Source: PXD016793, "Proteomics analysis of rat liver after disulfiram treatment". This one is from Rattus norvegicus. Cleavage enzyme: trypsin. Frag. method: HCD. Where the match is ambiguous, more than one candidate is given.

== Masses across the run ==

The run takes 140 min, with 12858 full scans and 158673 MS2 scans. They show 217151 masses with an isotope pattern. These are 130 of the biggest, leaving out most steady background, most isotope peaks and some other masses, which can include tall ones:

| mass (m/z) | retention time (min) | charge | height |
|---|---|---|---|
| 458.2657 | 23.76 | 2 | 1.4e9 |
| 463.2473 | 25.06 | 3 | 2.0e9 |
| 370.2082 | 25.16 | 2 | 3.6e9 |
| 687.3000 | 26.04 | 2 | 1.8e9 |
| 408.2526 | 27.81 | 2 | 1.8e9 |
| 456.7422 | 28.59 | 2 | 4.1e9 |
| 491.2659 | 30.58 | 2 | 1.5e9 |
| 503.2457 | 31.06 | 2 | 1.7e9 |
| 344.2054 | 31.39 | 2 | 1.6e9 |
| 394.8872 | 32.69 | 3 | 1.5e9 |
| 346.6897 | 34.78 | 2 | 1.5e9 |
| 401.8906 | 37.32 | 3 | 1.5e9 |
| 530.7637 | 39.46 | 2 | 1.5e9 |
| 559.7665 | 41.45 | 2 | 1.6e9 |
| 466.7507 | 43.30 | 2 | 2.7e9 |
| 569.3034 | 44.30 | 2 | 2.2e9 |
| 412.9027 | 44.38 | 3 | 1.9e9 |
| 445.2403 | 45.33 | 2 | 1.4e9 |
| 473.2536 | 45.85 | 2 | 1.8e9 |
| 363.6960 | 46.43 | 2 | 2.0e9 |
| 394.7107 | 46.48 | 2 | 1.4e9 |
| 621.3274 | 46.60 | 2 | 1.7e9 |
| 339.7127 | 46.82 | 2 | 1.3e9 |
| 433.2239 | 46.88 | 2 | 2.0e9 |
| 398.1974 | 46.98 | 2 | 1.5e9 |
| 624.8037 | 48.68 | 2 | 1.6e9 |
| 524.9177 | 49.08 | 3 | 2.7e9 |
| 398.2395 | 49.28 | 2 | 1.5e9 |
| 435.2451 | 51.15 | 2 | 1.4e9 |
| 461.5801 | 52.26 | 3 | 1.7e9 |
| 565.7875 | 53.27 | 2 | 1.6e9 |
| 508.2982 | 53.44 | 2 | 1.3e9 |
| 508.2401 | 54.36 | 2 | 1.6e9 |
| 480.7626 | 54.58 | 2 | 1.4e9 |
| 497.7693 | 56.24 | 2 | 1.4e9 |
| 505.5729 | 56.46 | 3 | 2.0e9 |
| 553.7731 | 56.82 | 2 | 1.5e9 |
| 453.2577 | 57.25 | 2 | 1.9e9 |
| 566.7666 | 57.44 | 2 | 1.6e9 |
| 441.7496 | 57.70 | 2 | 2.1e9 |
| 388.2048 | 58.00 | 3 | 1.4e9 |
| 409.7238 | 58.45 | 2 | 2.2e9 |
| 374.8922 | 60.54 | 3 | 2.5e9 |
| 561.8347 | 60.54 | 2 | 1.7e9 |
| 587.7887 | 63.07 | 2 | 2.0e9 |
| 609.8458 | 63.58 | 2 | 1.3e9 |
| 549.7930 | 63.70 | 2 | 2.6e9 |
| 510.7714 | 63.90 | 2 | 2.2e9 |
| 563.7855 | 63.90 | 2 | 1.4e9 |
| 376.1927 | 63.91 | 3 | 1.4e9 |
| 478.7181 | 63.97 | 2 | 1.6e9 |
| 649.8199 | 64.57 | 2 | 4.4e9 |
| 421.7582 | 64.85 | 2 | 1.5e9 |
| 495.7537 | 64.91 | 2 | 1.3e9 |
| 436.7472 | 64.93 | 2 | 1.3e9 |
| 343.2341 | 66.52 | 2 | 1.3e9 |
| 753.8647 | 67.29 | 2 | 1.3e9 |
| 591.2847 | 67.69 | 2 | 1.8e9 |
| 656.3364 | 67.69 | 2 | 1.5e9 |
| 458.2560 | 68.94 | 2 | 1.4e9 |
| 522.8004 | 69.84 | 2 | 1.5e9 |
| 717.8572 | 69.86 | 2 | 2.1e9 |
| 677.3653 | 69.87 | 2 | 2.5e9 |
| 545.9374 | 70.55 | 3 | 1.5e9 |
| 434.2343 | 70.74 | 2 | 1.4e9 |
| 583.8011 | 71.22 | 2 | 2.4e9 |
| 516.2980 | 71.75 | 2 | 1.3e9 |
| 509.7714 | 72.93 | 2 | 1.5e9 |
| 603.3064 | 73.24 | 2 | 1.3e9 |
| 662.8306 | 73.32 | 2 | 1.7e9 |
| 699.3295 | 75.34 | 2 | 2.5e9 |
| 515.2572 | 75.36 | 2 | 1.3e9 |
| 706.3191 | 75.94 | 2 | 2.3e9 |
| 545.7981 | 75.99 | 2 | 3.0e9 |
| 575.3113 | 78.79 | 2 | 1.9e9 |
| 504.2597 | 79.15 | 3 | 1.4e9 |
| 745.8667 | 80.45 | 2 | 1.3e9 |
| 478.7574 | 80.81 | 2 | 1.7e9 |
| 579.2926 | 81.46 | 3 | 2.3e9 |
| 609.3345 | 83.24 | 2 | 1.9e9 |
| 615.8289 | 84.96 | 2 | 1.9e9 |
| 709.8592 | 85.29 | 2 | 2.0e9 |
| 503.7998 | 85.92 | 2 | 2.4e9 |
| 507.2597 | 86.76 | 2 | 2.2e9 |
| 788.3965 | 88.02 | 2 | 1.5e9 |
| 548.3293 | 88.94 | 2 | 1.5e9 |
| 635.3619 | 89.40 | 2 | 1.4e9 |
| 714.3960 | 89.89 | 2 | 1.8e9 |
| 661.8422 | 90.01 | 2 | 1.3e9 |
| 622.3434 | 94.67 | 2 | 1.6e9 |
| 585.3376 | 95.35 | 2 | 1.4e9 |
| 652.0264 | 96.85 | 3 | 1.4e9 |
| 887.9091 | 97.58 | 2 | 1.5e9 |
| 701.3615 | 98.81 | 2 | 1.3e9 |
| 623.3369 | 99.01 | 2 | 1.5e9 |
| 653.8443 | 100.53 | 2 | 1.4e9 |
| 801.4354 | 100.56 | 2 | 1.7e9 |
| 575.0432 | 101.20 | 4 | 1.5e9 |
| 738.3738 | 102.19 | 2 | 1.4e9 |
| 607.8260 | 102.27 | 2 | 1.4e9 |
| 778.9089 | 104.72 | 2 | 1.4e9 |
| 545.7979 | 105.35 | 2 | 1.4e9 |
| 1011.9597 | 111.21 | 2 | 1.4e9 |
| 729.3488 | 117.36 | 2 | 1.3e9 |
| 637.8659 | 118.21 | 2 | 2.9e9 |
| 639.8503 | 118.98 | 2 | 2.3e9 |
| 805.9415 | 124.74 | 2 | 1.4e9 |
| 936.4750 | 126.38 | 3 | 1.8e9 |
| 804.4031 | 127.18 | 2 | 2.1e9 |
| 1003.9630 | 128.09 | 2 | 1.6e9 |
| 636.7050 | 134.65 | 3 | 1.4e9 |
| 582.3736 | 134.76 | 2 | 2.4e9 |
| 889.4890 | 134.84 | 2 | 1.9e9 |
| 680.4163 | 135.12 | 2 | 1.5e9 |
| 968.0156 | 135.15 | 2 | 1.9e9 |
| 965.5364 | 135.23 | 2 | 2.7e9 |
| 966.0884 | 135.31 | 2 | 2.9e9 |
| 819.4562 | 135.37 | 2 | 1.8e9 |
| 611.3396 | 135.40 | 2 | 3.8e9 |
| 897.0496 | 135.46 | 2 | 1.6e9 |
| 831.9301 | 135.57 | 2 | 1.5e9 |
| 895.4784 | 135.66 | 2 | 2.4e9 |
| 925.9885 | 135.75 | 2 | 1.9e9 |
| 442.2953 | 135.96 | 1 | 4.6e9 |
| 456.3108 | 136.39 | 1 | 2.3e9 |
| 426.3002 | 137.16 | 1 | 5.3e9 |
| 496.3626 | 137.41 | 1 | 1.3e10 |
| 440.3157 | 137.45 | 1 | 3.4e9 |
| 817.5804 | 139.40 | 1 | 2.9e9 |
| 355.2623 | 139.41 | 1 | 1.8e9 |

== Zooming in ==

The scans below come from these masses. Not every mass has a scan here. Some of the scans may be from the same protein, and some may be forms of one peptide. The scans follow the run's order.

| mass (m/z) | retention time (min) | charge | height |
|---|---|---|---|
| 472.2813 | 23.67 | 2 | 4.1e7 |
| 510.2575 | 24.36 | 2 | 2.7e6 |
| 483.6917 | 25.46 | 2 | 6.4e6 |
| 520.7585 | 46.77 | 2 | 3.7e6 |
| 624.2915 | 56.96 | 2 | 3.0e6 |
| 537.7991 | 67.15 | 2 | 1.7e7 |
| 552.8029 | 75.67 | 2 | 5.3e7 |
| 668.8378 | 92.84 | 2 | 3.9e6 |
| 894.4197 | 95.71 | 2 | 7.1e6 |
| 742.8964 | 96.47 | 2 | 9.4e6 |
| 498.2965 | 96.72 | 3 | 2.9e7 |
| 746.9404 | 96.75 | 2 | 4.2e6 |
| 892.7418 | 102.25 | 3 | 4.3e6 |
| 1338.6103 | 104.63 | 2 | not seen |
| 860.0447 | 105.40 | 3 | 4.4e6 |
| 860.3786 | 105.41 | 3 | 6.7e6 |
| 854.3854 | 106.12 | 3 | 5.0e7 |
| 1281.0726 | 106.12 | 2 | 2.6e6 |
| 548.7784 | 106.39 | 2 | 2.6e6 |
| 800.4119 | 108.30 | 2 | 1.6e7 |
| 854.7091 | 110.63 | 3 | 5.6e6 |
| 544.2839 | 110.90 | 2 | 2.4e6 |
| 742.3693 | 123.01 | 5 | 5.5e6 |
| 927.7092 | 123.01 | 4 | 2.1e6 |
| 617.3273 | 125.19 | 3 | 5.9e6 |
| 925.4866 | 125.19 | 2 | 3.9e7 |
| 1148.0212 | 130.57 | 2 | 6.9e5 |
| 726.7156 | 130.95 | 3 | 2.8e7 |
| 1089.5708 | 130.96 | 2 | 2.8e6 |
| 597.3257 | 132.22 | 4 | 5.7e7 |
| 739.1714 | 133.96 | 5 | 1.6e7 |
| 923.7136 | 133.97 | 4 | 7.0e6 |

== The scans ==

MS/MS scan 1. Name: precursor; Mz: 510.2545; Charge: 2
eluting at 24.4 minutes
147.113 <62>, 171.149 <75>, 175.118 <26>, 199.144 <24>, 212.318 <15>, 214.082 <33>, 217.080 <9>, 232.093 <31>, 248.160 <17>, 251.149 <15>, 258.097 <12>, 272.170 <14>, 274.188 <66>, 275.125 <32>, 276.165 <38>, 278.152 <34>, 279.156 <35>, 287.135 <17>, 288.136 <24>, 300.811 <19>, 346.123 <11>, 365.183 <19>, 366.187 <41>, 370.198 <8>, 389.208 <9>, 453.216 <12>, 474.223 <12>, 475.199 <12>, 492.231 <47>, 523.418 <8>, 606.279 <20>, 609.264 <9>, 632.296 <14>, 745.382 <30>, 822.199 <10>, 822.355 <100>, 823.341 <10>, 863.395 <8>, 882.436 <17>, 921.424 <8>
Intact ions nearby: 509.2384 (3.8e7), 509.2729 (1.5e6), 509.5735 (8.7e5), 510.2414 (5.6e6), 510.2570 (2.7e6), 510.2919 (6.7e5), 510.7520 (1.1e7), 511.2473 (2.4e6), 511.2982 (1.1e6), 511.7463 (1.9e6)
What each peak is:
mz,ion
175.118,y1 +R
274.188,y2 +V
389.208,y3 +D
632.296,y5 +QD
745.382,y6 +L
882.436,y7 +H
275.125,b2 +HH
370.198,b3-H2O
Plausible peptides:
* HHLQDDVR (almost certain)
Source protein: Prostaglandin E synthase 2 (Ptges2, D4AE56)

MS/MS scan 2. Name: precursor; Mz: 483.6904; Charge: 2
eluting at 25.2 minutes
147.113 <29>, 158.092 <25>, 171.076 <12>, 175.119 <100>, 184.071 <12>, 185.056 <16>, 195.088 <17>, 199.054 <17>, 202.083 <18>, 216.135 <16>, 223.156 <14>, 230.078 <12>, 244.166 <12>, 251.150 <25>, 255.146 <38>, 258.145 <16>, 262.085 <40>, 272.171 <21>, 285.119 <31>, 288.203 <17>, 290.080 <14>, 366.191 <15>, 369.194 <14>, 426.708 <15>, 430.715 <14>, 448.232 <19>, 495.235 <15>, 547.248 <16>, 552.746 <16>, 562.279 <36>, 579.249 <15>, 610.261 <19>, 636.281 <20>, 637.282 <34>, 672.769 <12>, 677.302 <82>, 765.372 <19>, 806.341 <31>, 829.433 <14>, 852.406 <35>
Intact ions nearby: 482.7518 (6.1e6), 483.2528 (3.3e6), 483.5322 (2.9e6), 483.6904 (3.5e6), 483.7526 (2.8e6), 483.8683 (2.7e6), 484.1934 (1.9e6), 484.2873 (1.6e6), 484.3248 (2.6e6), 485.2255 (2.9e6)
What each peak is:
mz,ion
175.119,y1 +R
288.203,y2 +I
448.232,y3 +C[Carbamidomethyl]
562.279,y4 +N
677.302,y5 +D
806.341,y6 +E
290.080,b2 +C[Carbamidomethyl]E
158.092,y1-NH3
262.085,a2
Plausible peptides:
* C[Carbamidomethyl]EDNC[Carbamidomethyl]IR (almost certain)
Source protein: Glutaryl-CoA dehydrogenase, mitochondrial (Gcdh, A6IY64)

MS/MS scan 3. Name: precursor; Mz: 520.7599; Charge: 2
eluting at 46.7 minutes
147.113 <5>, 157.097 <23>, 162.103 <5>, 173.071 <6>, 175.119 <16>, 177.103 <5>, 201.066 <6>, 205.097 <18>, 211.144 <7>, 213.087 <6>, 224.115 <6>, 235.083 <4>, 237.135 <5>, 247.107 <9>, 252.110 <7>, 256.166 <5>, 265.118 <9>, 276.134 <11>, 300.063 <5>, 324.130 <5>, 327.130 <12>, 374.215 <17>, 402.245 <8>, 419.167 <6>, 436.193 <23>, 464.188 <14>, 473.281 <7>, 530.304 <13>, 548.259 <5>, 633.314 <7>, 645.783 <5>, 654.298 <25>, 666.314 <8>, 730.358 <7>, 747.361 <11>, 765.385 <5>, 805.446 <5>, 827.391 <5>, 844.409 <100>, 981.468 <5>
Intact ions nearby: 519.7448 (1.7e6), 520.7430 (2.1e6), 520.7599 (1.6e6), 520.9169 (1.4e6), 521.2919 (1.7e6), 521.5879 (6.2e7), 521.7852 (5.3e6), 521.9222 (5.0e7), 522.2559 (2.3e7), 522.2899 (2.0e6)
What each peak is:
mz,ion
147.113,y1 +K
666.314,y6
765.385,y7 +V
205.097,b2 +FG
276.134,b3 +A
177.103,a2
Plausible peptides:
* FGAVEATM[Oxidation]AK (highly likely)
Source protein: Prostaglandin E synthase 2 (Ptges2, D4AE56)

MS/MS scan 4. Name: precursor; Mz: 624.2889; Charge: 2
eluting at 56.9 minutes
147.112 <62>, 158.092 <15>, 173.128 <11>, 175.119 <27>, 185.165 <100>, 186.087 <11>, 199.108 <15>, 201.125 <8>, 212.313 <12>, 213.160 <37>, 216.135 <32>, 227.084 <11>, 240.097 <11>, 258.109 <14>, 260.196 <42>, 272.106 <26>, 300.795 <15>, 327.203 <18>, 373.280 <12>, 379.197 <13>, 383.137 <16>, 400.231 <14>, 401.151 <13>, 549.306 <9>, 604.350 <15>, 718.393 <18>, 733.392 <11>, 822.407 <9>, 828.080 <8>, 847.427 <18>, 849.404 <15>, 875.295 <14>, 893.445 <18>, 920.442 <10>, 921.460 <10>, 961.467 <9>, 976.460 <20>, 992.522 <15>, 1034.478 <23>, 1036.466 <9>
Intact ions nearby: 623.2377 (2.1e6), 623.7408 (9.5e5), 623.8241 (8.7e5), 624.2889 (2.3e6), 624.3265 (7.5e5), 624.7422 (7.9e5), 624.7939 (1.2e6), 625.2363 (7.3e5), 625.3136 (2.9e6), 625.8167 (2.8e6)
What each peak is:
mz,ion
147.112,y1 +K
260.196,y2 +L
373.280,y3 +I
604.350,y5 +C[Carbamidomethyl]A
718.393,y6 +N
847.427,y7 +E
976.460,y8 +E
272.106,b2 +C[Pyro-carbamidomethyl]K
401.151,b3 +E
875.295,b7
383.137,b3-H2O
Plausible peptides:
* C[Pyro-carbamidomethyl]KEENC[Carbamidomethyl]AILK (more likely than not)
Source protein: Thimet oligopeptidase (Thop1, P24155), if the peptide is right

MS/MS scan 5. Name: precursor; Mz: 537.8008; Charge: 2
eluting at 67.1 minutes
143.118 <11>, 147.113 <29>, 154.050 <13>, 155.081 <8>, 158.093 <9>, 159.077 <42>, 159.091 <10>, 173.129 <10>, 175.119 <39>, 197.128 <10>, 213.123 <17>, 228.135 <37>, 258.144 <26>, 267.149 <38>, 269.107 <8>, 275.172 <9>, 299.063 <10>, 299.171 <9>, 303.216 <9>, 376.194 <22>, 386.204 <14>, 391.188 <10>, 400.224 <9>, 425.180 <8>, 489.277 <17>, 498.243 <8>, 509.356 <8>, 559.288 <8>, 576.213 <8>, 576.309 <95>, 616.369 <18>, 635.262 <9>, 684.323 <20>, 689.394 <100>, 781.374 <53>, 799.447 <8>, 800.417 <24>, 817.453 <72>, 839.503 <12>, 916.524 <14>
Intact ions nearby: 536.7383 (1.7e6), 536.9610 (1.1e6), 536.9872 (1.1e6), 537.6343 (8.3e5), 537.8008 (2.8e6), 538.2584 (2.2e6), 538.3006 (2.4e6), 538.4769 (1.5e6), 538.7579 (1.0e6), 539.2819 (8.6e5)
What each peak is:
mz,ion
175.119,y1 +R
376.194,y3 +SN
489.277,y4 +L
576.309,y5 +S
689.394,y6 +L
817.453,y7 +Q
916.524,y8 +V
159.077,b2 +SA
258.144,b3 +V
386.204,b4 +Q
158.093,y1-NH3
559.288,y5-NH3
799.447,y7-H2O
800.417,y7-NH3
400.224,y7-H2O++
228.135,VQ internal
299.171,AVQ internal
Plausible peptides:
* SAVQLSLSNR (almost certain)
Source protein: Prostaglandin E synthase 2 (Ptges2, D4AE56)

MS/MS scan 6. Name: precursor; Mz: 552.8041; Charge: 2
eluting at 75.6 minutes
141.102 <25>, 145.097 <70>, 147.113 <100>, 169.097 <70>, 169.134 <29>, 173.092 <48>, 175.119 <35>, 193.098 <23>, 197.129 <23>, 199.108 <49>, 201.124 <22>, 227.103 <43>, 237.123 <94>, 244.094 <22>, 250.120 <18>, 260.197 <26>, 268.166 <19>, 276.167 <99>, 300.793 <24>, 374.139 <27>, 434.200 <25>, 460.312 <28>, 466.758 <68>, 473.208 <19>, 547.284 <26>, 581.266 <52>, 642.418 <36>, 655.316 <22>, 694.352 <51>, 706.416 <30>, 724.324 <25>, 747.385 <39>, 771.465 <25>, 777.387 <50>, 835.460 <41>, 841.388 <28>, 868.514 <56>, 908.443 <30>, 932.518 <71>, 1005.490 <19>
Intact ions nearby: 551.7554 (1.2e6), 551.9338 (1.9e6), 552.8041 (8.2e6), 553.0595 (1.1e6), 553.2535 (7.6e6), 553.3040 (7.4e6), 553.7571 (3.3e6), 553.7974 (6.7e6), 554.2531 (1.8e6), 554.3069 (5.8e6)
What each peak is:
mz,ion
147.113,y1 +K
260.197,y2 +L
460.312,y4 +SL
706.416,y6 +M[Oxidation]V
835.460,y7 +E
932.518,y8 +P
466.758,y8++
173.092,b2 +AT
642.418,y6-CH4SO
771.465,y7-CH4SO
868.514,y8-CH4SO
145.097,a2
374.139,PEM[Oxidation] internal
473.208,PEM[Oxidation]V internal
Plausible peptides:
* ATPEM[Oxidation]VSLLK (almost certain)
Source protein: Glutaryl-CoA dehydrogenase, mitochondrial (Gcdh, A6IY64)
Likely co-fragmented peptide: TYM[Oxidation]LFGSDR, charge 2, m/z 553.25; its peaks: y1 175.119, y4 434.200, y5 581.266, y6 694.352, y7 841.388

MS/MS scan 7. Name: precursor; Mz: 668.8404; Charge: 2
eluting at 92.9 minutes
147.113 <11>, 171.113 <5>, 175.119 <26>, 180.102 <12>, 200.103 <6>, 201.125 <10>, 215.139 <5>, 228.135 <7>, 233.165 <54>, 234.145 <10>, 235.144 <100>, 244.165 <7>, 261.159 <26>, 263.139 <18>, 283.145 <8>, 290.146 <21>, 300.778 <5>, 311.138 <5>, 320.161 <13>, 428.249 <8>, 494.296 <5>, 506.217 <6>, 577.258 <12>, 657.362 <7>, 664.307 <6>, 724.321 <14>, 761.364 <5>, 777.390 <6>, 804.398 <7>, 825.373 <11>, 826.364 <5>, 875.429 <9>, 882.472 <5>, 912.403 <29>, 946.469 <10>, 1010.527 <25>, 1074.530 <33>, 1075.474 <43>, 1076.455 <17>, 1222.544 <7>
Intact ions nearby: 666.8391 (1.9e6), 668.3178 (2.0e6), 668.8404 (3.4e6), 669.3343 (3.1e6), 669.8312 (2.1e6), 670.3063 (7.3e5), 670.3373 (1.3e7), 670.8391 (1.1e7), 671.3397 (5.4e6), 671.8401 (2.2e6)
What each peak is:
mz,ion
147.113,y1 +K
234.145,y2 +S
494.296,y4 +FI
657.362,y5 +Y
804.398,y6 +M[Oxidation]
875.429,y7 +A
946.469,y8 +A
1074.530,y10 +GA
263.139,b2 +YV
320.161,b3 +G
882.472,y8-CH4SO
1010.527,y10-CH4SO
235.144,a2
200.103,GAA internal
228.135,VGA internal
Plausible peptides:
* YVGAAAM[Oxidation]YFISK (highly likely)
Source protein: Prostaglandin E synthase 2 (Ptges2, D4AE56)
Likely co-fragmented peptide: LFYSTFATDDR, charge 2, m/z 668.31; its peaks: y1 175.119, b2 261.159, y2 290.146, y5 577.258, y7 825.373, y8 912.403, y9 1075.474, y10 1222.544

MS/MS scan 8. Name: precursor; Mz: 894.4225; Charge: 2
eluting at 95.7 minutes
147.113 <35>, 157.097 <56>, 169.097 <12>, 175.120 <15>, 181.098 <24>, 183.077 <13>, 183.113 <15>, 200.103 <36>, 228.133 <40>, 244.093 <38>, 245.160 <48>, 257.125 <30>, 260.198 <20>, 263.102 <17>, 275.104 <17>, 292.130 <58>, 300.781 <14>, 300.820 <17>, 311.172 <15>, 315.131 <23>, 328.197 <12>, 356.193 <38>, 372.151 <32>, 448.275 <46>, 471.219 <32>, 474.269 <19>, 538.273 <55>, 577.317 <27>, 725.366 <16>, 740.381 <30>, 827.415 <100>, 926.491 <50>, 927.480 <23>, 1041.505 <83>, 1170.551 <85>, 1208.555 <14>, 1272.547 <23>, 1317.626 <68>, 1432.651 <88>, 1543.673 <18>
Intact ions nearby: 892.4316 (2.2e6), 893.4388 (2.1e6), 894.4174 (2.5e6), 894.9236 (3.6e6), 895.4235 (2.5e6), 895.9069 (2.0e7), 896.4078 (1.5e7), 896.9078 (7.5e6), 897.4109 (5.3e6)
What each peak is:
mz,ion
147.113,y1 +K
260.198,y2 +L
448.275,y4 +ST
577.317,y5 +E
740.381,y6 +Y
827.415,y7 +S
926.491,y8 +V
1041.505,y9 +D
1170.551,y10 +E
1317.626,y11 +F
1432.651,y12 +D
157.097,b2 +VG
228.133,b3 +A
356.193,b4 +Q
471.219,b5 +D
1543.673,y13-NH3
328.197,a4
200.103,AQ internal
244.093,QD internal
257.125,GAQ internal
263.102,DF internal
315.131,AQD internal
372.151,GAQD internal
Plausible peptides:
* VGAQDFEDVSYESTLK (almost certain)
Source protein: Thimet oligopeptidase (Thop1, P24155)

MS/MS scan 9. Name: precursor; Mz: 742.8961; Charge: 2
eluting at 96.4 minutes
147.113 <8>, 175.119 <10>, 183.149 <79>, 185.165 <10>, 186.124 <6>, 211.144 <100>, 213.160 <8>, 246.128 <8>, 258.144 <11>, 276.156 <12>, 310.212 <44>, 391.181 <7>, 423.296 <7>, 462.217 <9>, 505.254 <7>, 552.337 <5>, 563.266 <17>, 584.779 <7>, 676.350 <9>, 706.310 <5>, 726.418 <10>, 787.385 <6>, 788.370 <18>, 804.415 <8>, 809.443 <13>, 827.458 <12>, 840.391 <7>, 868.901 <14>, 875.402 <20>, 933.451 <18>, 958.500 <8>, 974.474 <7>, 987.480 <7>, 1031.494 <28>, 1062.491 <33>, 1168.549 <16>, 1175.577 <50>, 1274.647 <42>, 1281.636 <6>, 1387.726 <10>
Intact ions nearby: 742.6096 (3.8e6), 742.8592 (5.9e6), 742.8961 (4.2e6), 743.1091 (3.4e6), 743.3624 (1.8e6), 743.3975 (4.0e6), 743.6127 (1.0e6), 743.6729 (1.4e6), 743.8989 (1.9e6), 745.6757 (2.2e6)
What each peak is:
mz,ion
147.113,y1 +K
276.156,y2 +E
391.181,y3 +D
462.217,y4 +A
563.266,y5 +T
676.350,y6 +L
804.415,y7 +Q
933.451,y8 +E
1062.491,y9 +E
1175.577,y10 +L
1274.647,y11 +V
1387.726,y12 +L
211.144,b2 +PL
310.212,b3 +V
423.296,b4 +L
552.337,b5 +E
809.443,b7 +EQ
258.144,y2-H2O
787.385,y7-NH3
183.149,a2
185.165,LV-CO internal
213.160,LV internal
Plausible peptides:
* PLVLEEQLTADEK (almost certain)
Source protein: Glutaryl-CoA dehydrogenase, mitochondrial (Gcdh, A6IY64)

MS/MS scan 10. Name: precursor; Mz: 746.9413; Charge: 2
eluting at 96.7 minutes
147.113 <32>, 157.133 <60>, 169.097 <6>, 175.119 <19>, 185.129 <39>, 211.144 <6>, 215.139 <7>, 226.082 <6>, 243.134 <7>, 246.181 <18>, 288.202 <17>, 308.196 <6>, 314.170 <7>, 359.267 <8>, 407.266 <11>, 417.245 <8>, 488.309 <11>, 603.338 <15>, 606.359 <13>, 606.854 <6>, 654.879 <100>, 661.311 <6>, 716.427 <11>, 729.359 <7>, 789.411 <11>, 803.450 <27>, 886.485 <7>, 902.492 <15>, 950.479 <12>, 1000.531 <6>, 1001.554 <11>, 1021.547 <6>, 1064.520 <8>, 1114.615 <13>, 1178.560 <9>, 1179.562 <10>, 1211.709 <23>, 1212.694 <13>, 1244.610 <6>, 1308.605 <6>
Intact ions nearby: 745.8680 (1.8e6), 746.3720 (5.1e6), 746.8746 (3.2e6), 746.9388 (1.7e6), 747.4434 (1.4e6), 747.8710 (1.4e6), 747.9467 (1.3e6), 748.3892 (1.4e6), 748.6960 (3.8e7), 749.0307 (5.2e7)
What each peak is:
mz,ion
175.119,y1 +R
288.202,y2 +I
417.245,y3 +E
661.311,y5 +ED
789.411,y6 +K
902.492,y7 +I
1001.554,y8 +V
1211.709,y10 +PL
606.359,y10++
654.879,y11++ +P
185.129,b2 +LA
603.338,b11++
157.133,a2
169.097,AP internal
211.144,PL internal
215.139,EI-CO internal
243.134,EI internal
308.196,PPL internal
407.266,PPLV internal
Plausible peptides:
* LAPPLVIKEDEIR (almost certain)
Source protein: Ornithine aminotransferase, mitochondrial (Oat, P04182)
Likely co-fragmented peptide: ALENNM[Oxidation]SLDEIVK, charge 2, m/z 746.37; its peaks: y1 147.113, y2 246.181, b3 314.170, y3 359.267, y4 488.309, y7 803.450, y8 950.479

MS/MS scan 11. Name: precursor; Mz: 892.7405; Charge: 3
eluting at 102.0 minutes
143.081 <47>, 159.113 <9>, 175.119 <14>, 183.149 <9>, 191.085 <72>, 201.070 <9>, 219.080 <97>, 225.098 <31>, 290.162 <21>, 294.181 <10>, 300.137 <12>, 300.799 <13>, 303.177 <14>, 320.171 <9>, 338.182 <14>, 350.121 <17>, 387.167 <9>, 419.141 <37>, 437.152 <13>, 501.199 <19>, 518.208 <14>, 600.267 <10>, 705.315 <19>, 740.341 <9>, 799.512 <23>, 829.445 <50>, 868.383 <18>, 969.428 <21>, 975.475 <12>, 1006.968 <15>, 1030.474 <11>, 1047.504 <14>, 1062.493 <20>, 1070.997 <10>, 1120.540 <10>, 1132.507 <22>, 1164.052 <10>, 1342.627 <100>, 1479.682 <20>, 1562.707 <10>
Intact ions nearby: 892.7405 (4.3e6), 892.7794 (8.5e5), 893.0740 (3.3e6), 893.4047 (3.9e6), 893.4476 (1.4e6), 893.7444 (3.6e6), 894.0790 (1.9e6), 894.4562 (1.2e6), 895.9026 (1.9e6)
What each peak is:
mz,ion
175.119,y1 +R
303.177,y2 +Q
705.315,y6
868.383,y7 +Y
969.428,y8 +T
1342.627,y11 +PIY
1479.682,y12 +H
740.341,y12++
1006.968,y17++
1070.997,y18++ +Q
1120.540,y19++ +V
1164.052,y20++ +S
219.080,b2 +SM
350.121,b3 +M
437.152,b4 +S
1062.493,y18-NH3++
201.070,b2-H2O
419.141,b4-H2O
518.208,b5-H2O
191.085,a2
Plausible peptides:
* SMMSVQSSLVM[Oxidation]HPIYTYGSEEQR (almost certain)
Source protein: Glutaryl-CoA dehydrogenase, mitochondrial (Gcdh, A6IY64)

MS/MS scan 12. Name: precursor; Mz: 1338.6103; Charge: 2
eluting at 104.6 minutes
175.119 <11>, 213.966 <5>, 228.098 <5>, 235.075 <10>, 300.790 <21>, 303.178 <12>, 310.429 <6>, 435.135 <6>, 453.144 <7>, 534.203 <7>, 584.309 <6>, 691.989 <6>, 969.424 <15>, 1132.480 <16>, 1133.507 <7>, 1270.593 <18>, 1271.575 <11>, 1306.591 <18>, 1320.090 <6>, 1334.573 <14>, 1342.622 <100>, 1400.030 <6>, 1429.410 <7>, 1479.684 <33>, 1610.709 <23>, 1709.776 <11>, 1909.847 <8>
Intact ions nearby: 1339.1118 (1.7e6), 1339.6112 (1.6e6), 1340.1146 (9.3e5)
Same neutral mass as scan 11, in a different charge state, but 3 min later. A modification may sit on another residue here, which would move the fragments between the two sites. Recurring here: scan 11's y1, y2, y8, y11 and y12.
What each peak is:
mz,ion
175.119,y1 +R
303.178,y2 +Q
969.424,y8
1132.480,y9 +Y
1342.622,y11 +PI
1479.684,y12 +H
1610.709,y13 +M
1709.776,y14 +V
235.075,b2 +SM[Oxidation]
453.144,b4 +MS
1334.573,b12
435.135,b4-H2O
534.203,b5-H2O
1270.593,b12-CH4SO
1306.591,a12
Plausible peptides:
* SM[Oxidation]MSVQSSLVMHPIYTYGSEEQR (highly likely)
* SMM[Oxidation]SVQSSLVMHPIYTYGSEEQR (less likely)
Positional isomers that this scan does not fully resolve.
Source protein: Glutaryl-CoA dehydrogenase, mitochondrial (Gcdh, A6IY64)

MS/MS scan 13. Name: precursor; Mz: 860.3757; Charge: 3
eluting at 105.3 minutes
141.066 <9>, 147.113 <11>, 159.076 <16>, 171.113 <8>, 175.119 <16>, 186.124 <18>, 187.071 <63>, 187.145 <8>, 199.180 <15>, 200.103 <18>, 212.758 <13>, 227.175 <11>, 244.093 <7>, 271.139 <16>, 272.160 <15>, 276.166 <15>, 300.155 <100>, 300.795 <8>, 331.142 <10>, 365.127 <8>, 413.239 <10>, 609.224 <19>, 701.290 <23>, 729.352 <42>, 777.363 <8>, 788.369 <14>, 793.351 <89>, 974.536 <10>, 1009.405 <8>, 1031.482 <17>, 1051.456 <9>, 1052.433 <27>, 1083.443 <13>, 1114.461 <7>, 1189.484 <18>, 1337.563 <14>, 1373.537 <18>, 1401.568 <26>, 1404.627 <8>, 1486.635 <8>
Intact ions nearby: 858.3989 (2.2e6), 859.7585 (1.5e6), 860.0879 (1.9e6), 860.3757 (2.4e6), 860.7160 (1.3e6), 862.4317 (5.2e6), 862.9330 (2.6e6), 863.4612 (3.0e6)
What each peak is:
mz,ion
175.119,y1 +R
276.166,y2 +T
793.351,y7
1052.433,y10 +GSD
1189.484,y11 +H
1401.568,y13 +PN[Deamidated]
701.290,y13++
1083.443,y20++
187.071,b2 +GE
300.155,b3 +L
413.239,b4 +L
777.363,b7 +GC[Carbamidomethyl]F
729.352,y7-CH4SO
1337.563,y13-CH4SO
159.076,a2
272.160,a3
171.113,LG internal
199.180,LL-CO internal
227.175,LL internal
331.142,LGC[Carbamidomethyl] internal
365.127,GC[Carbamidomethyl]F internal
609.224,PN[Deamidated]HGSD internal
Plausible peptides:
* GELLGC[Carbamidomethyl]FGLTEPN[Deamidated]HGSDPGSM[Oxidation]ETR picked at isotope +1 (highly likely)
Source protein: Glutaryl-CoA dehydrogenase, mitochondrial (Gcdh, A6IY64)

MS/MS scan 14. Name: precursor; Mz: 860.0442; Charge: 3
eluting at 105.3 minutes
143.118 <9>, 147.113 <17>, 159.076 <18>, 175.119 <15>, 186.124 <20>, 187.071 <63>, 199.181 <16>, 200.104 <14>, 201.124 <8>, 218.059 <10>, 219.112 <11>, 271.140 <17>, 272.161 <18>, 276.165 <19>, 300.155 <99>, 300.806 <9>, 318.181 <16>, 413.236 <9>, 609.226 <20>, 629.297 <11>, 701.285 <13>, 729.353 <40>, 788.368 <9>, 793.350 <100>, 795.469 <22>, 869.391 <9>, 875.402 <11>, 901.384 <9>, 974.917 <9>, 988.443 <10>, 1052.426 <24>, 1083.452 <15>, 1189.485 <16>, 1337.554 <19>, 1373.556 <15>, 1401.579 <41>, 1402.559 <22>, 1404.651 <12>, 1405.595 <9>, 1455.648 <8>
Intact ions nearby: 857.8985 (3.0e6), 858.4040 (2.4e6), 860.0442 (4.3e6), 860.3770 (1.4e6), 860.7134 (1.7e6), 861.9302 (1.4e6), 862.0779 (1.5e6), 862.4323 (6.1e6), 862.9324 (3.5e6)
What each peak is:
mz,ion
175.119,y1 +R
276.165,y2 +T
793.350,y7
1052.426,y10 +GSD
1189.485,y11 +H
1401.579,y13 +PN[Deamidated]
701.285,y13++
901.384,y17++
974.917,y18++ +F
1083.452,y20++ +GC[Carbamidomethyl]
187.071,b2 +GE
300.155,b3 +L
413.236,b4 +L
729.353,y7-CH4SO
869.391,y17-CH4SO++
159.076,a2
272.161,a3
218.059,GC[Carbamidomethyl] internal
318.181,FGL internal
609.226,PN[Deamidated]HGSD internal
Plausible peptides:
* GELLGC[Carbamidomethyl]FGLTEPN[Deamidated]HGSDPGSM[Oxidation]ETR (about even)
* GELLGC[Carbamidomethyl]FGLTEPN[Deamidated]HGSDP[Oxidation]GSMETR (less likely)
Positional isomers that this scan does not fully resolve.
Source protein: Glutaryl-CoA dehydrogenase, mitochondrial (Gcdh, A6IY64)

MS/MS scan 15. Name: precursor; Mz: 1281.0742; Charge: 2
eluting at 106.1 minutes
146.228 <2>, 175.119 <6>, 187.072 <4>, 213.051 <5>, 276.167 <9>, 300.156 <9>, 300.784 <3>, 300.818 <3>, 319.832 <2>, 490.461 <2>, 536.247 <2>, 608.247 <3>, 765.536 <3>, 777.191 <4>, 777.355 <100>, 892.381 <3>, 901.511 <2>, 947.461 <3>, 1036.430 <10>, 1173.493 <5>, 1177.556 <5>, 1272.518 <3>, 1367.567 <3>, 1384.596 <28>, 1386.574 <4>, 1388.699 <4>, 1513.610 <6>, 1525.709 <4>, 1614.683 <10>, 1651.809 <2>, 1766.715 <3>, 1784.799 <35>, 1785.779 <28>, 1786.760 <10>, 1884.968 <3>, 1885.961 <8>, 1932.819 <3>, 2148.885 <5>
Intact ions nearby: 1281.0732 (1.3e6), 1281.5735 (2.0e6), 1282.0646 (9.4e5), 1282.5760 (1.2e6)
What each peak is:
mz,ion
175.119,y1 +R
276.167,y2 +T
536.247,y4 +ME
892.381,y8
1036.430,y10 +GS
1173.493,y11 +H
1384.596,y13 +PN
1513.610,y14 +E
1614.683,y15 +T
2148.885,y20
187.072,b2 +GE
300.156,b3 +L
777.355,b7
947.461,b9 +GL
1177.556,b11 +TE
1525.709,b14 +PNH
1784.799,b17 +GSD
1367.567,y13-NH3
Plausible peptides:
* GELLGC[Carbamidomethyl]FGLTEPNHGSDPGSMETR (almost certain)
Source protein: Glutaryl-CoA dehydrogenase, mitochondrial (Gcdh, A6IY64)

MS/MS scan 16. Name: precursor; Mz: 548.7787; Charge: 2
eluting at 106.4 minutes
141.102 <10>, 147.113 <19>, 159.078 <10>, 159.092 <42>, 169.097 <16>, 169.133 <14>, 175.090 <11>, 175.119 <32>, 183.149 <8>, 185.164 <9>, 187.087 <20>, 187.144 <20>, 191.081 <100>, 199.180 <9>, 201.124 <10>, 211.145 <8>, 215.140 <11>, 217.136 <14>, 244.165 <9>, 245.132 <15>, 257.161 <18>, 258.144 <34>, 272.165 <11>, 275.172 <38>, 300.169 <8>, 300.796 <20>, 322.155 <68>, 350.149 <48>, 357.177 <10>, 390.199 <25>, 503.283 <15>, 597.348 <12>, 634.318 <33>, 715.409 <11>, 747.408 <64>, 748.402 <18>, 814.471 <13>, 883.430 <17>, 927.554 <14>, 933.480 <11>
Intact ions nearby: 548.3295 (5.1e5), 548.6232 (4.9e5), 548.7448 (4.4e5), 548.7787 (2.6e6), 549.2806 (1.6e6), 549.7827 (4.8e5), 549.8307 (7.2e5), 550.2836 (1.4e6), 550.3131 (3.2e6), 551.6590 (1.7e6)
What each peak is:
mz,ion
147.113,y1 +K
275.172,y2 +Q
390.199,y3 +D
503.283,y4 +L
634.318,y5 +M
747.408,y6 +L
933.480,y7 +W
350.149,b2 +YW
257.161,y2-H2O
258.144,y2-NH3
322.155,a2
217.136,LM-CO internal
245.132,LM internal
300.169,WL internal
357.177,LDQ internal
159.092,imm(W)
Plausible peptides:
* YWLMLDQK (almost certain)
Source protein: Prostaglandin E synthase 2 (Ptges2, D4AE56)

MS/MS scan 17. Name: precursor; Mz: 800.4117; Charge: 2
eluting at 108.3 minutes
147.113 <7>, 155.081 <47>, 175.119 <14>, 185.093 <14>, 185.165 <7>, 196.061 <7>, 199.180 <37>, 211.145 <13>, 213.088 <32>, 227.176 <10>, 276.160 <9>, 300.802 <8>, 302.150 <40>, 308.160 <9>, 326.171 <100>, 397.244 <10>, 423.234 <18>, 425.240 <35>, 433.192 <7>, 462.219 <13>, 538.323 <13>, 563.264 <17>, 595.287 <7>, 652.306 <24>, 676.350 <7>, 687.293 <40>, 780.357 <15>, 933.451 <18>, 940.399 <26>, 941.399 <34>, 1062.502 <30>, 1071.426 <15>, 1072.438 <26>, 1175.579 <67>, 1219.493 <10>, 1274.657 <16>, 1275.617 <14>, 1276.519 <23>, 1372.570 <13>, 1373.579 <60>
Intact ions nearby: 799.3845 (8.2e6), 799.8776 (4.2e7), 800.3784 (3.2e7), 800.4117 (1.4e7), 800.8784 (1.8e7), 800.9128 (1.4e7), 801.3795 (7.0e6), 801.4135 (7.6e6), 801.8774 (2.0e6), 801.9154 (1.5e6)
Against scan 9, this peptide measures about 115.03 Da heavier. Shared peaks include that scan's y1, y4, y5, y6, y8, y9, y10 and y11. Shifted by that mass: scan 9's b2 to 326.171 (b3 here), b3 to 425.240 (b4 here), b4 to 538.323 (b5 here).
What each peak is:
mz,ion
147.113,y1 +K
462.219,y4 +ADE
563.264,y5 +T
676.350,y6 +L
933.451,y8 +EQ
1062.502,y9 +E
1175.579,y10 +L
1274.657,y11 +V
213.088,b2 +DP
326.171,b3 +L
425.240,b4 +V
538.323,b5 +L
308.160,b3-H2O
185.093,a2
397.244,a4
211.145,PL internal
Plausible peptides:
* DPLVLEEQLTADEK (almost certain)
Source protein: Glutaryl-CoA dehydrogenase, mitochondrial (Gcdh, A6IY64)
Likely co-fragmented peptide: IIPGFMC[Carbamidomethyl]QGGDFTR, charge 2, m/z 799.87; its peaks: y1 175.119, b2 227.176, y3 423.234, y5 595.287, y6 652.306, y8 940.399, y12 1372.570

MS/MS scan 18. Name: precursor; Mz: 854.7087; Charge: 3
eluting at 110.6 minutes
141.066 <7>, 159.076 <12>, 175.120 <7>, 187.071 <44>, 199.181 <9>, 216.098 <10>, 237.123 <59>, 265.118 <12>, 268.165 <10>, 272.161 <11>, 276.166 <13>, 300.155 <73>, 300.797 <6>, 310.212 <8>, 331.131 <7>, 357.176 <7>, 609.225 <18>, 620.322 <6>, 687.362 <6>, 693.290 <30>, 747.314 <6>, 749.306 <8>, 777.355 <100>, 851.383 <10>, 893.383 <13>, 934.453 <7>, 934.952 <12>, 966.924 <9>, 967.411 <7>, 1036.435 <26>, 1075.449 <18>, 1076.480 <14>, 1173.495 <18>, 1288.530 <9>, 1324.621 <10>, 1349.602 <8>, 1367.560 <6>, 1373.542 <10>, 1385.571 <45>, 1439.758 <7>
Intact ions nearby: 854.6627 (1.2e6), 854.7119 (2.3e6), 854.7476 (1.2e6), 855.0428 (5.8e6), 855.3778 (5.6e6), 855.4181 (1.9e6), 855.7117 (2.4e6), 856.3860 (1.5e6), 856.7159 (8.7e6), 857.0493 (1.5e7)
Compared with scan 15, this peptide measures about 0.97 Da heavier. Recurring here: scan 15's b2, b3, b7, y1, y2, y10 and y11. Moved by the same mass: that scan's y13 to 1385.571.
What each peak is:
mz,ion
175.120,y1 +R
276.166,y2 +T
1036.435,y10
1173.495,y11 +H
1288.530,y12 +N[Deamidated]
1385.571,y13 +P
693.290,y13++
966.924,y18++
1075.449,y20++ +GC[Carbamidomethyl]
187.071,b2 +GE
300.155,b3 +L
777.355,b7
893.383,b17++
1367.560,y13-H2O
749.306,y14-NH3++
159.076,a2
272.161,a3
609.225,PN[Deamidated]HGSD internal
Plausible peptides:
* GELLGC[Carbamidomethyl]FGLTEPN[Deamidated]HGSDPGSMETR (almost certain)
Source protein: Glutaryl-CoA dehydrogenase, mitochondrial (Gcdh, A6IY64)

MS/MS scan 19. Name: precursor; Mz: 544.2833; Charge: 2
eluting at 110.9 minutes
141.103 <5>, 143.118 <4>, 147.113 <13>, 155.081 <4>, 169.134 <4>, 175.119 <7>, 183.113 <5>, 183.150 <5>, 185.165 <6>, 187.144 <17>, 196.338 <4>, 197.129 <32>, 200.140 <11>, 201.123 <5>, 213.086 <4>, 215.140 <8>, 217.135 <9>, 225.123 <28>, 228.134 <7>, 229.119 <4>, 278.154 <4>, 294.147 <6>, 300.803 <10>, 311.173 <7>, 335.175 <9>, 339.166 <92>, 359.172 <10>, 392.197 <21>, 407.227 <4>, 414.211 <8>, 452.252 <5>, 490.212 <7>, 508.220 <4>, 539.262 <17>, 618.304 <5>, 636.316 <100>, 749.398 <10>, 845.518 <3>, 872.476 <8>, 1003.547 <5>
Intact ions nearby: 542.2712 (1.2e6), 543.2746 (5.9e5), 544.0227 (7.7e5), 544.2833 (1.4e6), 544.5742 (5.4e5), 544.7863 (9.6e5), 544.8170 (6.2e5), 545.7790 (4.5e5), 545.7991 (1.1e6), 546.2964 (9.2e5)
What each peak is:
mz,ion
147.113,y1 +K
294.147,y2 +M[Oxidation]
636.316,y5 +ARD
749.398,y6 +I
225.123,b2 +[Gln->pyro-Glu]-QL
339.166,b3 +N
452.252,b4 +I
618.304,y5-H2O
197.129,a2
311.173,a3
200.140,LN-CO internal
228.134,LN internal
Plausible peptides:
* [Gln->pyro-Glu]-QLNIARDM[Oxidation]K (highly likely)
Source protein: Tetratricopeptide repeat protein 28 (Ttc28, A0A8I5ZTF5)

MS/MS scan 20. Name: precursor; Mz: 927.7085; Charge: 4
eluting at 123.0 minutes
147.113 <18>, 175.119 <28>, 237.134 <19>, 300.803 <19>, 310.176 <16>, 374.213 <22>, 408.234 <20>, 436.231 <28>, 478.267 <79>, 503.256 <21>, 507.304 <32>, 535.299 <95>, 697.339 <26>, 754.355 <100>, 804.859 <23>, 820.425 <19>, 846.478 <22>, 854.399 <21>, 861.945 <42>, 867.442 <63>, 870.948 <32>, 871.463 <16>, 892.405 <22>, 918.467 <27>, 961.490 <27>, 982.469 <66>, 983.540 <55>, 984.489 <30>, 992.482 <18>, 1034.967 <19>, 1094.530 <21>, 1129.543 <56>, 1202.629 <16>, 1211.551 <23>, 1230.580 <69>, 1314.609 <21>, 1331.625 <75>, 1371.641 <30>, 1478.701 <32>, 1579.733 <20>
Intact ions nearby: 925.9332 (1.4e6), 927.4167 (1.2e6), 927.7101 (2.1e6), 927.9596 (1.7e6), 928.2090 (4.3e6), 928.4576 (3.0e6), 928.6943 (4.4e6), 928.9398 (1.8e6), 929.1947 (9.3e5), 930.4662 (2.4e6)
What each peak is:
mz,ion
175.119,y1 +R
374.213,y3 +QA
503.256,y4 +E
697.339,y6 +GH
754.355,y7 +G
867.442,y8 +L
982.469,y9 +D
1129.543,y10 +F
1230.580,y11 +T
1331.625,y12 +T
1478.701,y13 +F
1579.733,y14 +T
892.405,y16++ +GM[Oxidation]
1314.609,y24++
992.482,y27+++ +LHP
436.231,b4
535.299,b5 +V
846.478,b8 +PTL
983.540,b9 +H
820.425,b15++
870.948,b16++ +T
1211.551,y22-H2O++
861.945,b16-H2O++
408.234,a4
507.304,a5
237.134,HV internal
Plausible peptides:
* LGQHVPTLHPTSEELTIAGM[Oxidation]TFTTFDLGGHEQAR (almost certain)
Source protein: small monomeric GTPase (Sar1a, A0A8I5ZTV6)

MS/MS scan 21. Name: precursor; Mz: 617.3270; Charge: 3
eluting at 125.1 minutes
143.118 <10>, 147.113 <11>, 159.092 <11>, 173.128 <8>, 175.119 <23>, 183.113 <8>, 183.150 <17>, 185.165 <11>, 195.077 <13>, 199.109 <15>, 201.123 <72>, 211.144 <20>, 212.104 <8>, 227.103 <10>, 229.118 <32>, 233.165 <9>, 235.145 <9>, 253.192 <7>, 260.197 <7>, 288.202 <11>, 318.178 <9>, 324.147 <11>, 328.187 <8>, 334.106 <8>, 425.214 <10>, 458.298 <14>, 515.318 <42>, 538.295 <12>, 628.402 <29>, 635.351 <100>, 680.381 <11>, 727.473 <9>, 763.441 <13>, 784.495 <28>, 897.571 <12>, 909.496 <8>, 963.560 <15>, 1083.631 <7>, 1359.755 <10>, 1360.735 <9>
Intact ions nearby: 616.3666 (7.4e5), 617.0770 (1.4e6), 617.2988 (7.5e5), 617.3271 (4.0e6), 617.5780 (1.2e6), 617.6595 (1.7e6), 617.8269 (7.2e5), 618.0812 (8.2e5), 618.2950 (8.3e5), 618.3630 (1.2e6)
What each peak is:
mz,ion
147.113,y1 +K
260.197,y2 +I
458.298,y4 +PT
515.318,y5 +G
628.402,y6 +L
727.473,y7 +V
784.495,y8 +G
897.571,y9 +L
1083.631,y11 +GE
229.118,b2 +DI
328.187,b3 +V
201.123,a2
199.109,PT internal
334.106,EM[Oxidation]G internal
Plausible peptides:
* DIVYEM[Oxidation]GELGVLGPTIK (almost certain)
Source protein: Glutaryl-CoA dehydrogenase, mitochondrial (Gcdh, A6IY64)

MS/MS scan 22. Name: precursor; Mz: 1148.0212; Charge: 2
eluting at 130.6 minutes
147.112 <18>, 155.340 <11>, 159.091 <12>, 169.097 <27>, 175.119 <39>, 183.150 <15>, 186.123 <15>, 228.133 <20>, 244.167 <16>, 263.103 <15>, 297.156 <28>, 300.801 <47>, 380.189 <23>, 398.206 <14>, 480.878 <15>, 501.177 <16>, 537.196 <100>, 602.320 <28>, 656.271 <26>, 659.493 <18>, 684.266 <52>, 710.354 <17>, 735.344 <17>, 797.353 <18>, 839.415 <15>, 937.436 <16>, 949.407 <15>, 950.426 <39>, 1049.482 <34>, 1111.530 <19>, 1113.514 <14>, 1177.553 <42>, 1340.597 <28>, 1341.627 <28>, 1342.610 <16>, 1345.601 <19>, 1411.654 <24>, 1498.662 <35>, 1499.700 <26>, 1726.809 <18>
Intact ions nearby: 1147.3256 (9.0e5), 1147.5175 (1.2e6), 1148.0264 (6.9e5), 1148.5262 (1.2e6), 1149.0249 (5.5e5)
What each peak is:
mz,ion
147.112,y1 +K
244.167,y2 +P
735.344,y6
950.426,y8 +SQ
1049.482,y9 +V
1177.553,y11 +GA
1340.597,y12 +Y
1411.654,y13 +A
1498.662,y14 +S
937.436,y17++ +DFL
537.196,b4
684.266,b5 +F
797.353,b6 +L
1345.601,b12
949.407,b17-NH3++
656.271,a5
228.133,GAV internal
263.103,FD internal
Plausible peptides:
* [Gln->pyro-Glu]-QYFDFLSAYGAVSQGHC[Carbamidomethyl]HPK (almost certain)
Source protein: Ornithine aminotransferase, mitochondrial (Oat, P04182)

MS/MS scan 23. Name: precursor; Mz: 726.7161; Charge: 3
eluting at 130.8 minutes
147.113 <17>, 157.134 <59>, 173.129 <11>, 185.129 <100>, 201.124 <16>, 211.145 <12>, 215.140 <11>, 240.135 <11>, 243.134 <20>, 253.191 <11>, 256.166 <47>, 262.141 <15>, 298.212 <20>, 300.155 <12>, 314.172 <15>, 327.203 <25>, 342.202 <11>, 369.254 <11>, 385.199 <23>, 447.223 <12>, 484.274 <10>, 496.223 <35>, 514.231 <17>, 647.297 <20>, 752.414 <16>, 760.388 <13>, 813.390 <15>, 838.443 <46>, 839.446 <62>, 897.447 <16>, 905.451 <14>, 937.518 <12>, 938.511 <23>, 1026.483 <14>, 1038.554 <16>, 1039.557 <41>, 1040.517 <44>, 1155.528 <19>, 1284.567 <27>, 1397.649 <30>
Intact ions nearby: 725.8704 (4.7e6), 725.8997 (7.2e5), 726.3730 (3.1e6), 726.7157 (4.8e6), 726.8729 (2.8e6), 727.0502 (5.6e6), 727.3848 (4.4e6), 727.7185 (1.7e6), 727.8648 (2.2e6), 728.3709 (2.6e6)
What each peak is:
mz,ion
147.113,y1 +K
262.141,y2 +D
447.223,y4 +NA
647.297,y6 +AE
760.388,y7 +L
897.447,y8 +H
1026.483,y9 +E
1155.528,y10 +E
1284.567,y11 +E
1397.649,y12 +L
813.390,y14++ +EV
905.451,y16++ +AL
185.129,b2 +IA
298.212,b3 +I
369.254,b4 +A
157.134,a2
215.140,LE-CO internal
243.134,LE internal
256.166,AIA internal
314.172,ALE internal
327.203,AIAA internal
342.202,LEV internal
Plausible peptides:
* IAIAALEVLEEEHLAENADK (almost certain)
Source protein: Ornithine aminotransferase, mitochondrial (Oat, P04182)

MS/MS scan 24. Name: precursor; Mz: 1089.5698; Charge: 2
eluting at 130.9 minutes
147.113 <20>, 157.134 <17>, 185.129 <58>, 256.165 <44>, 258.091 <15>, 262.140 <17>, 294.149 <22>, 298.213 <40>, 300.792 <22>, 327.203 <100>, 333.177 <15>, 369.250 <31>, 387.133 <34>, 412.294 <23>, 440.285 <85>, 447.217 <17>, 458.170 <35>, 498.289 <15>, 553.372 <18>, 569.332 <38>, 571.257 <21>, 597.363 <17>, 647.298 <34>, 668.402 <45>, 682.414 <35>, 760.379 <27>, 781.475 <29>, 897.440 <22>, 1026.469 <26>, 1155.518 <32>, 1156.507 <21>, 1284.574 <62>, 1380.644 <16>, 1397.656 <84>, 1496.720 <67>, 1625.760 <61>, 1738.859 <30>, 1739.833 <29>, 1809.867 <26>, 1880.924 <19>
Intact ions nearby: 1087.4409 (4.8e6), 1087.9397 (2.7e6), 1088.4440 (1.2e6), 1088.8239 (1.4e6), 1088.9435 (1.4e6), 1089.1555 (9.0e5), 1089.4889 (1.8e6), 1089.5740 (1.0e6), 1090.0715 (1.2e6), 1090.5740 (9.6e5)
The same neutral mass as scan 23, at another charge and at about the same time. Recurring here: scan 23's y4, y6, y7, y8, y9, y10, y11 and y12.
What each peak is:
mz,ion
147.113,y1 +K
262.140,y2 +D
333.177,y3 +A
447.217,y4 +N
647.298,y6 +AE
760.379,y7 +L
897.440,y8 +H
1026.469,y9 +E
1155.518,y10 +E
1284.574,y11 +E
1397.656,y12 +L
1496.720,y13 +V
1625.760,y14 +E
1738.859,y15 +L
1809.867,y16 +A
1880.924,y17 +A
185.129,b2 +IA
298.213,b3 +I
369.250,b4 +A
440.285,b5 +A
553.372,b6 +L
682.414,b7 +E
781.475,b8 +V
1380.644,y12-NH3
157.134,a2
412.294,a5
256.165,AIA internal
327.203,AIAA internal
Plausible peptides:
* IAIAALEVLEEEHLAENADK (almost certain)
Source protein: Ornithine aminotransferase, mitochondrial (Oat, P04182)

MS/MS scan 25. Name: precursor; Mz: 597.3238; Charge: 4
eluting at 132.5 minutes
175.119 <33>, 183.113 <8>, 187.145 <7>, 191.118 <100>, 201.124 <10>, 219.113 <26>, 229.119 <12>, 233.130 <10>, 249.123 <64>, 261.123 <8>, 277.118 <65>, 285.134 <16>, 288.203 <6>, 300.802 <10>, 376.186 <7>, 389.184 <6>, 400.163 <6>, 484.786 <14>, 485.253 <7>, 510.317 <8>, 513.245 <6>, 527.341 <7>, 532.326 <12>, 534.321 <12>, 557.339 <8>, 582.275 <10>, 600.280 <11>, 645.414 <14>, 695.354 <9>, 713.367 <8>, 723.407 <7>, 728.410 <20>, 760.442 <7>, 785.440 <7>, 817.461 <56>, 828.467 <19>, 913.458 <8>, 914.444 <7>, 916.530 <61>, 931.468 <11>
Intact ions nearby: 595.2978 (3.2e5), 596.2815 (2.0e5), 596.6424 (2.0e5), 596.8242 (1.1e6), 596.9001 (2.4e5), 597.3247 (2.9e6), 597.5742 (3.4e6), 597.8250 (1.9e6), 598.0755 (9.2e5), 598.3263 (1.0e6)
What each peak is:
mz,ion
175.119,y1 +R
527.341,y4 +PVR
484.786,y8++
534.321,y9++ +V
728.410,y12++ +PYQ
828.467,y14++ +SL
219.113,b2 +AF
931.468,b8
510.317,y4-NH3
913.458,b8-H2O
191.118,a2
389.184,PYQ internal
400.163,DFH internal
485.253,FHSL internal
513.245,LDFH internal
Plausible peptides:
* AFLDFHSLPYQVVEVNPVRR (highly likely)
Source protein: Prostaglandin E synthase 2 (Ptges2, D4AE56)
Likely co-fragmented peptide: FEVGDIMLIR, charge 2, m/z 596.82; its peaks: b2 277.118, y2 288.203, b3 376.186, y4 532.326, y5 645.414, y6 760.442, y7 817.461, y8 916.530

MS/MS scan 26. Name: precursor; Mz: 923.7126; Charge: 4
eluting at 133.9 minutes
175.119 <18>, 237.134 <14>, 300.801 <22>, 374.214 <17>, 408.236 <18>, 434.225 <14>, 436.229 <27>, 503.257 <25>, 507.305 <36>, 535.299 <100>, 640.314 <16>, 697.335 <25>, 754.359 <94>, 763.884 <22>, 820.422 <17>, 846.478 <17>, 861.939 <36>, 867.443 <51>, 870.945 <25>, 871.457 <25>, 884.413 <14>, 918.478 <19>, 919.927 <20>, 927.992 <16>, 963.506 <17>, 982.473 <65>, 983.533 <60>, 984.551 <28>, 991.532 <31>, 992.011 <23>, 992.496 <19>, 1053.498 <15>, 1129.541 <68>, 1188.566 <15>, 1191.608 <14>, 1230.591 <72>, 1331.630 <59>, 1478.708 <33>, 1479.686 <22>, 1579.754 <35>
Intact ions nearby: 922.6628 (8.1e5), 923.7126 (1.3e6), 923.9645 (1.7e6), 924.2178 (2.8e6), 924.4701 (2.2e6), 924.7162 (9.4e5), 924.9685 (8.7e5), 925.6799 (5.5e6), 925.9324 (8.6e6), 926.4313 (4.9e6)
Relative to scan 20, this peptide measures about 15.98 Da lighter. Recurring here: scan 20's y7, y8, y9, y10, y11, y12, y13 and y14. Shifted by that mass, divided by the ion's charge: that scan's y16++ to 884.413.
What each peak is:
mz,ion
175.119,y1 +R
374.214,y3 +QA
503.257,y4 +E
640.314,y5 +H
697.335,y6 +G
754.359,y7 +G
867.443,y8 +L
434.225,y8++
982.473,y9 +D
1129.541,y10 +F
1230.591,y11 +T
1331.630,y12 +T
1478.708,y13 +F
1579.754,y14 +T
884.413,y16++ +GM
919.927,y17++ +A
436.229,b4
535.299,b5 +V
846.478,b8 +PTL
983.533,b9 +H
763.884,b14++
820.422,b15++ +L
870.945,b16++ +T
991.532,b19++ +IAG
861.939,b16-H2O++
918.478,b17-H2O++
408.236,a4
507.305,a5
237.134,HV internal
Plausible peptides:
* LGQHVPTLHPTSEELTIAGMTFTTFDLGGHEQAR (almost certain)
Source protein: small monomeric GTPase (Sar1a, A0A8I5ZTV6)

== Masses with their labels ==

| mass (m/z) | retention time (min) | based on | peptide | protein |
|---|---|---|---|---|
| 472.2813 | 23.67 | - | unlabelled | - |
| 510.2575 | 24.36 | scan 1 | HHLQDDVR | Ptges2 |
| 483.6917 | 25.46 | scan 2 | C[Carbamidomethyl]EDNC[Carbamidomethyl]IR | Gcdh |
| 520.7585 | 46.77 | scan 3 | FGAVEATM[Oxidation]AK | Ptges2 |
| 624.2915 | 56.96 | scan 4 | C[Pyro-carbamidomethyl]KEENC[Carbamidomethyl]AILK (uncertain) | Thop1, if the peptide is right |
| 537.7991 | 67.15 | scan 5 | SAVQLSLSNR | Ptges2 |
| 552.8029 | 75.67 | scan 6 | ATPEM[Oxidation]VSLLK | Gcdh |
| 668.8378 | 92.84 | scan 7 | YVGAAAM[Oxidation]YFISK | Ptges2 |
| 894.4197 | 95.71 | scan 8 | VGAQDFEDVSYESTLK | Thop1 |
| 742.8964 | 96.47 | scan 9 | PLVLEEQLTADEK | Gcdh |
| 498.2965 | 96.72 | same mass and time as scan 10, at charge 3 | LAPPLVIKEDEIR | Oat |
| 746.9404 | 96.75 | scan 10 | LAPPLVIKEDEIR | Oat |
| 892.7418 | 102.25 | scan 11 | SMMSVQSSLVM[Oxidation]HPIYTYGSEEQR | Gcdh |
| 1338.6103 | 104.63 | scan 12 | SM[Oxidation]MSVQSSLVMHPIYTYGSEEQR (site uncertain) | Gcdh |
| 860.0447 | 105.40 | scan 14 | GELLGC[Carbamidomethyl]FGLTEPN[Deamidated]HGSDPGSM[Oxidation]ETR (site uncertain) | Gcdh |
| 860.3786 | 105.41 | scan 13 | GELLGC[Carbamidomethyl]FGLTEPN[Deamidated]HGSDPGSM[Oxidation]ETR picked at isotope +1 | Gcdh |
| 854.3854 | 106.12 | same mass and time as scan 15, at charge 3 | GELLGC[Carbamidomethyl]FGLTEPNHGSDPGSMETR | Gcdh |
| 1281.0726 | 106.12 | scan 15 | GELLGC[Carbamidomethyl]FGLTEPNHGSDPGSMETR | Gcdh |
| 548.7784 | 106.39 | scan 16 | YWLMLDQK | Ptges2 |
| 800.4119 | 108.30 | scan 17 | DPLVLEEQLTADEK | Gcdh |
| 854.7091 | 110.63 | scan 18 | GELLGC[Carbamidomethyl]FGLTEPN[Deamidated]HGSDPGSMETR | Gcdh |
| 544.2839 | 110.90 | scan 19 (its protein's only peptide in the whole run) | [Gln->pyro-Glu]-QLNIARDM[Oxidation]K | Ttc28 (rests on one peptide) |
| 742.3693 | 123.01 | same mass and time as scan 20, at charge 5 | LGQHVPTLHPTSEELTIAGM[Oxidation]TFTTFDLGGHEQAR | Sar1a |
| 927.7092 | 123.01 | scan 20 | LGQHVPTLHPTSEELTIAGM[Oxidation]TFTTFDLGGHEQAR | Sar1a |
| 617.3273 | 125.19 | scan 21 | DIVYEM[Oxidation]GELGVLGPTIK | Gcdh |
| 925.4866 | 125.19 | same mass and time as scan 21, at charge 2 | DIVYEM[Oxidation]GELGVLGPTIK | Gcdh |
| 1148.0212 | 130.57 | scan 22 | [Gln->pyro-Glu]-QYFDFLSAYGAVSQGHC[Carbamidomethyl]HPK | Oat |
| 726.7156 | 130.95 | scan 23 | IAIAALEVLEEEHLAENADK | Oat |
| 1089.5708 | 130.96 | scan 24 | IAIAALEVLEEEHLAENADK | Oat |
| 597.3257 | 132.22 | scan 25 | AFLDFHSLPYQVVEVNPVRR | Ptges2 |
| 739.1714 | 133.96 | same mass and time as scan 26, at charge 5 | LGQHVPTLHPTSEELTIAGMTFTTFDLGGHEQAR | Sar1a |
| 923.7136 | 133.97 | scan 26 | LGQHVPTLHPTSEELTIAGMTFTTFDLGGHEQAR | Sar1a |

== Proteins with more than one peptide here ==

- Scans 1, 3, 5, 7, 16 and 25: 6 peptides of Prostaglandin E synthase 2 (Ptges2, D4AE56). These scans cover residues 89-98, 117-136, 208-215, 269-290 and 296-303 of its 392 residues.
- Scans 2, 6, 9, 11, 12, 13, 14, 15, 17, 18 and 21: 7 peptides of Glutaryl-CoA dehydrogenase, mitochondrial (Gcdh, A6IY64). These scans cover residues 61-74, 104-120, 148-170, 180-203, 237-243 and 371-380 of its 447 residues.
- Scans 10, 22, 23 and 24: 3 peptides of Ornithine aminotransferase, mitochondrial (Oat, P04182). These scans cover residues 77-96, 332-351 and 414-426 of its 439 residues.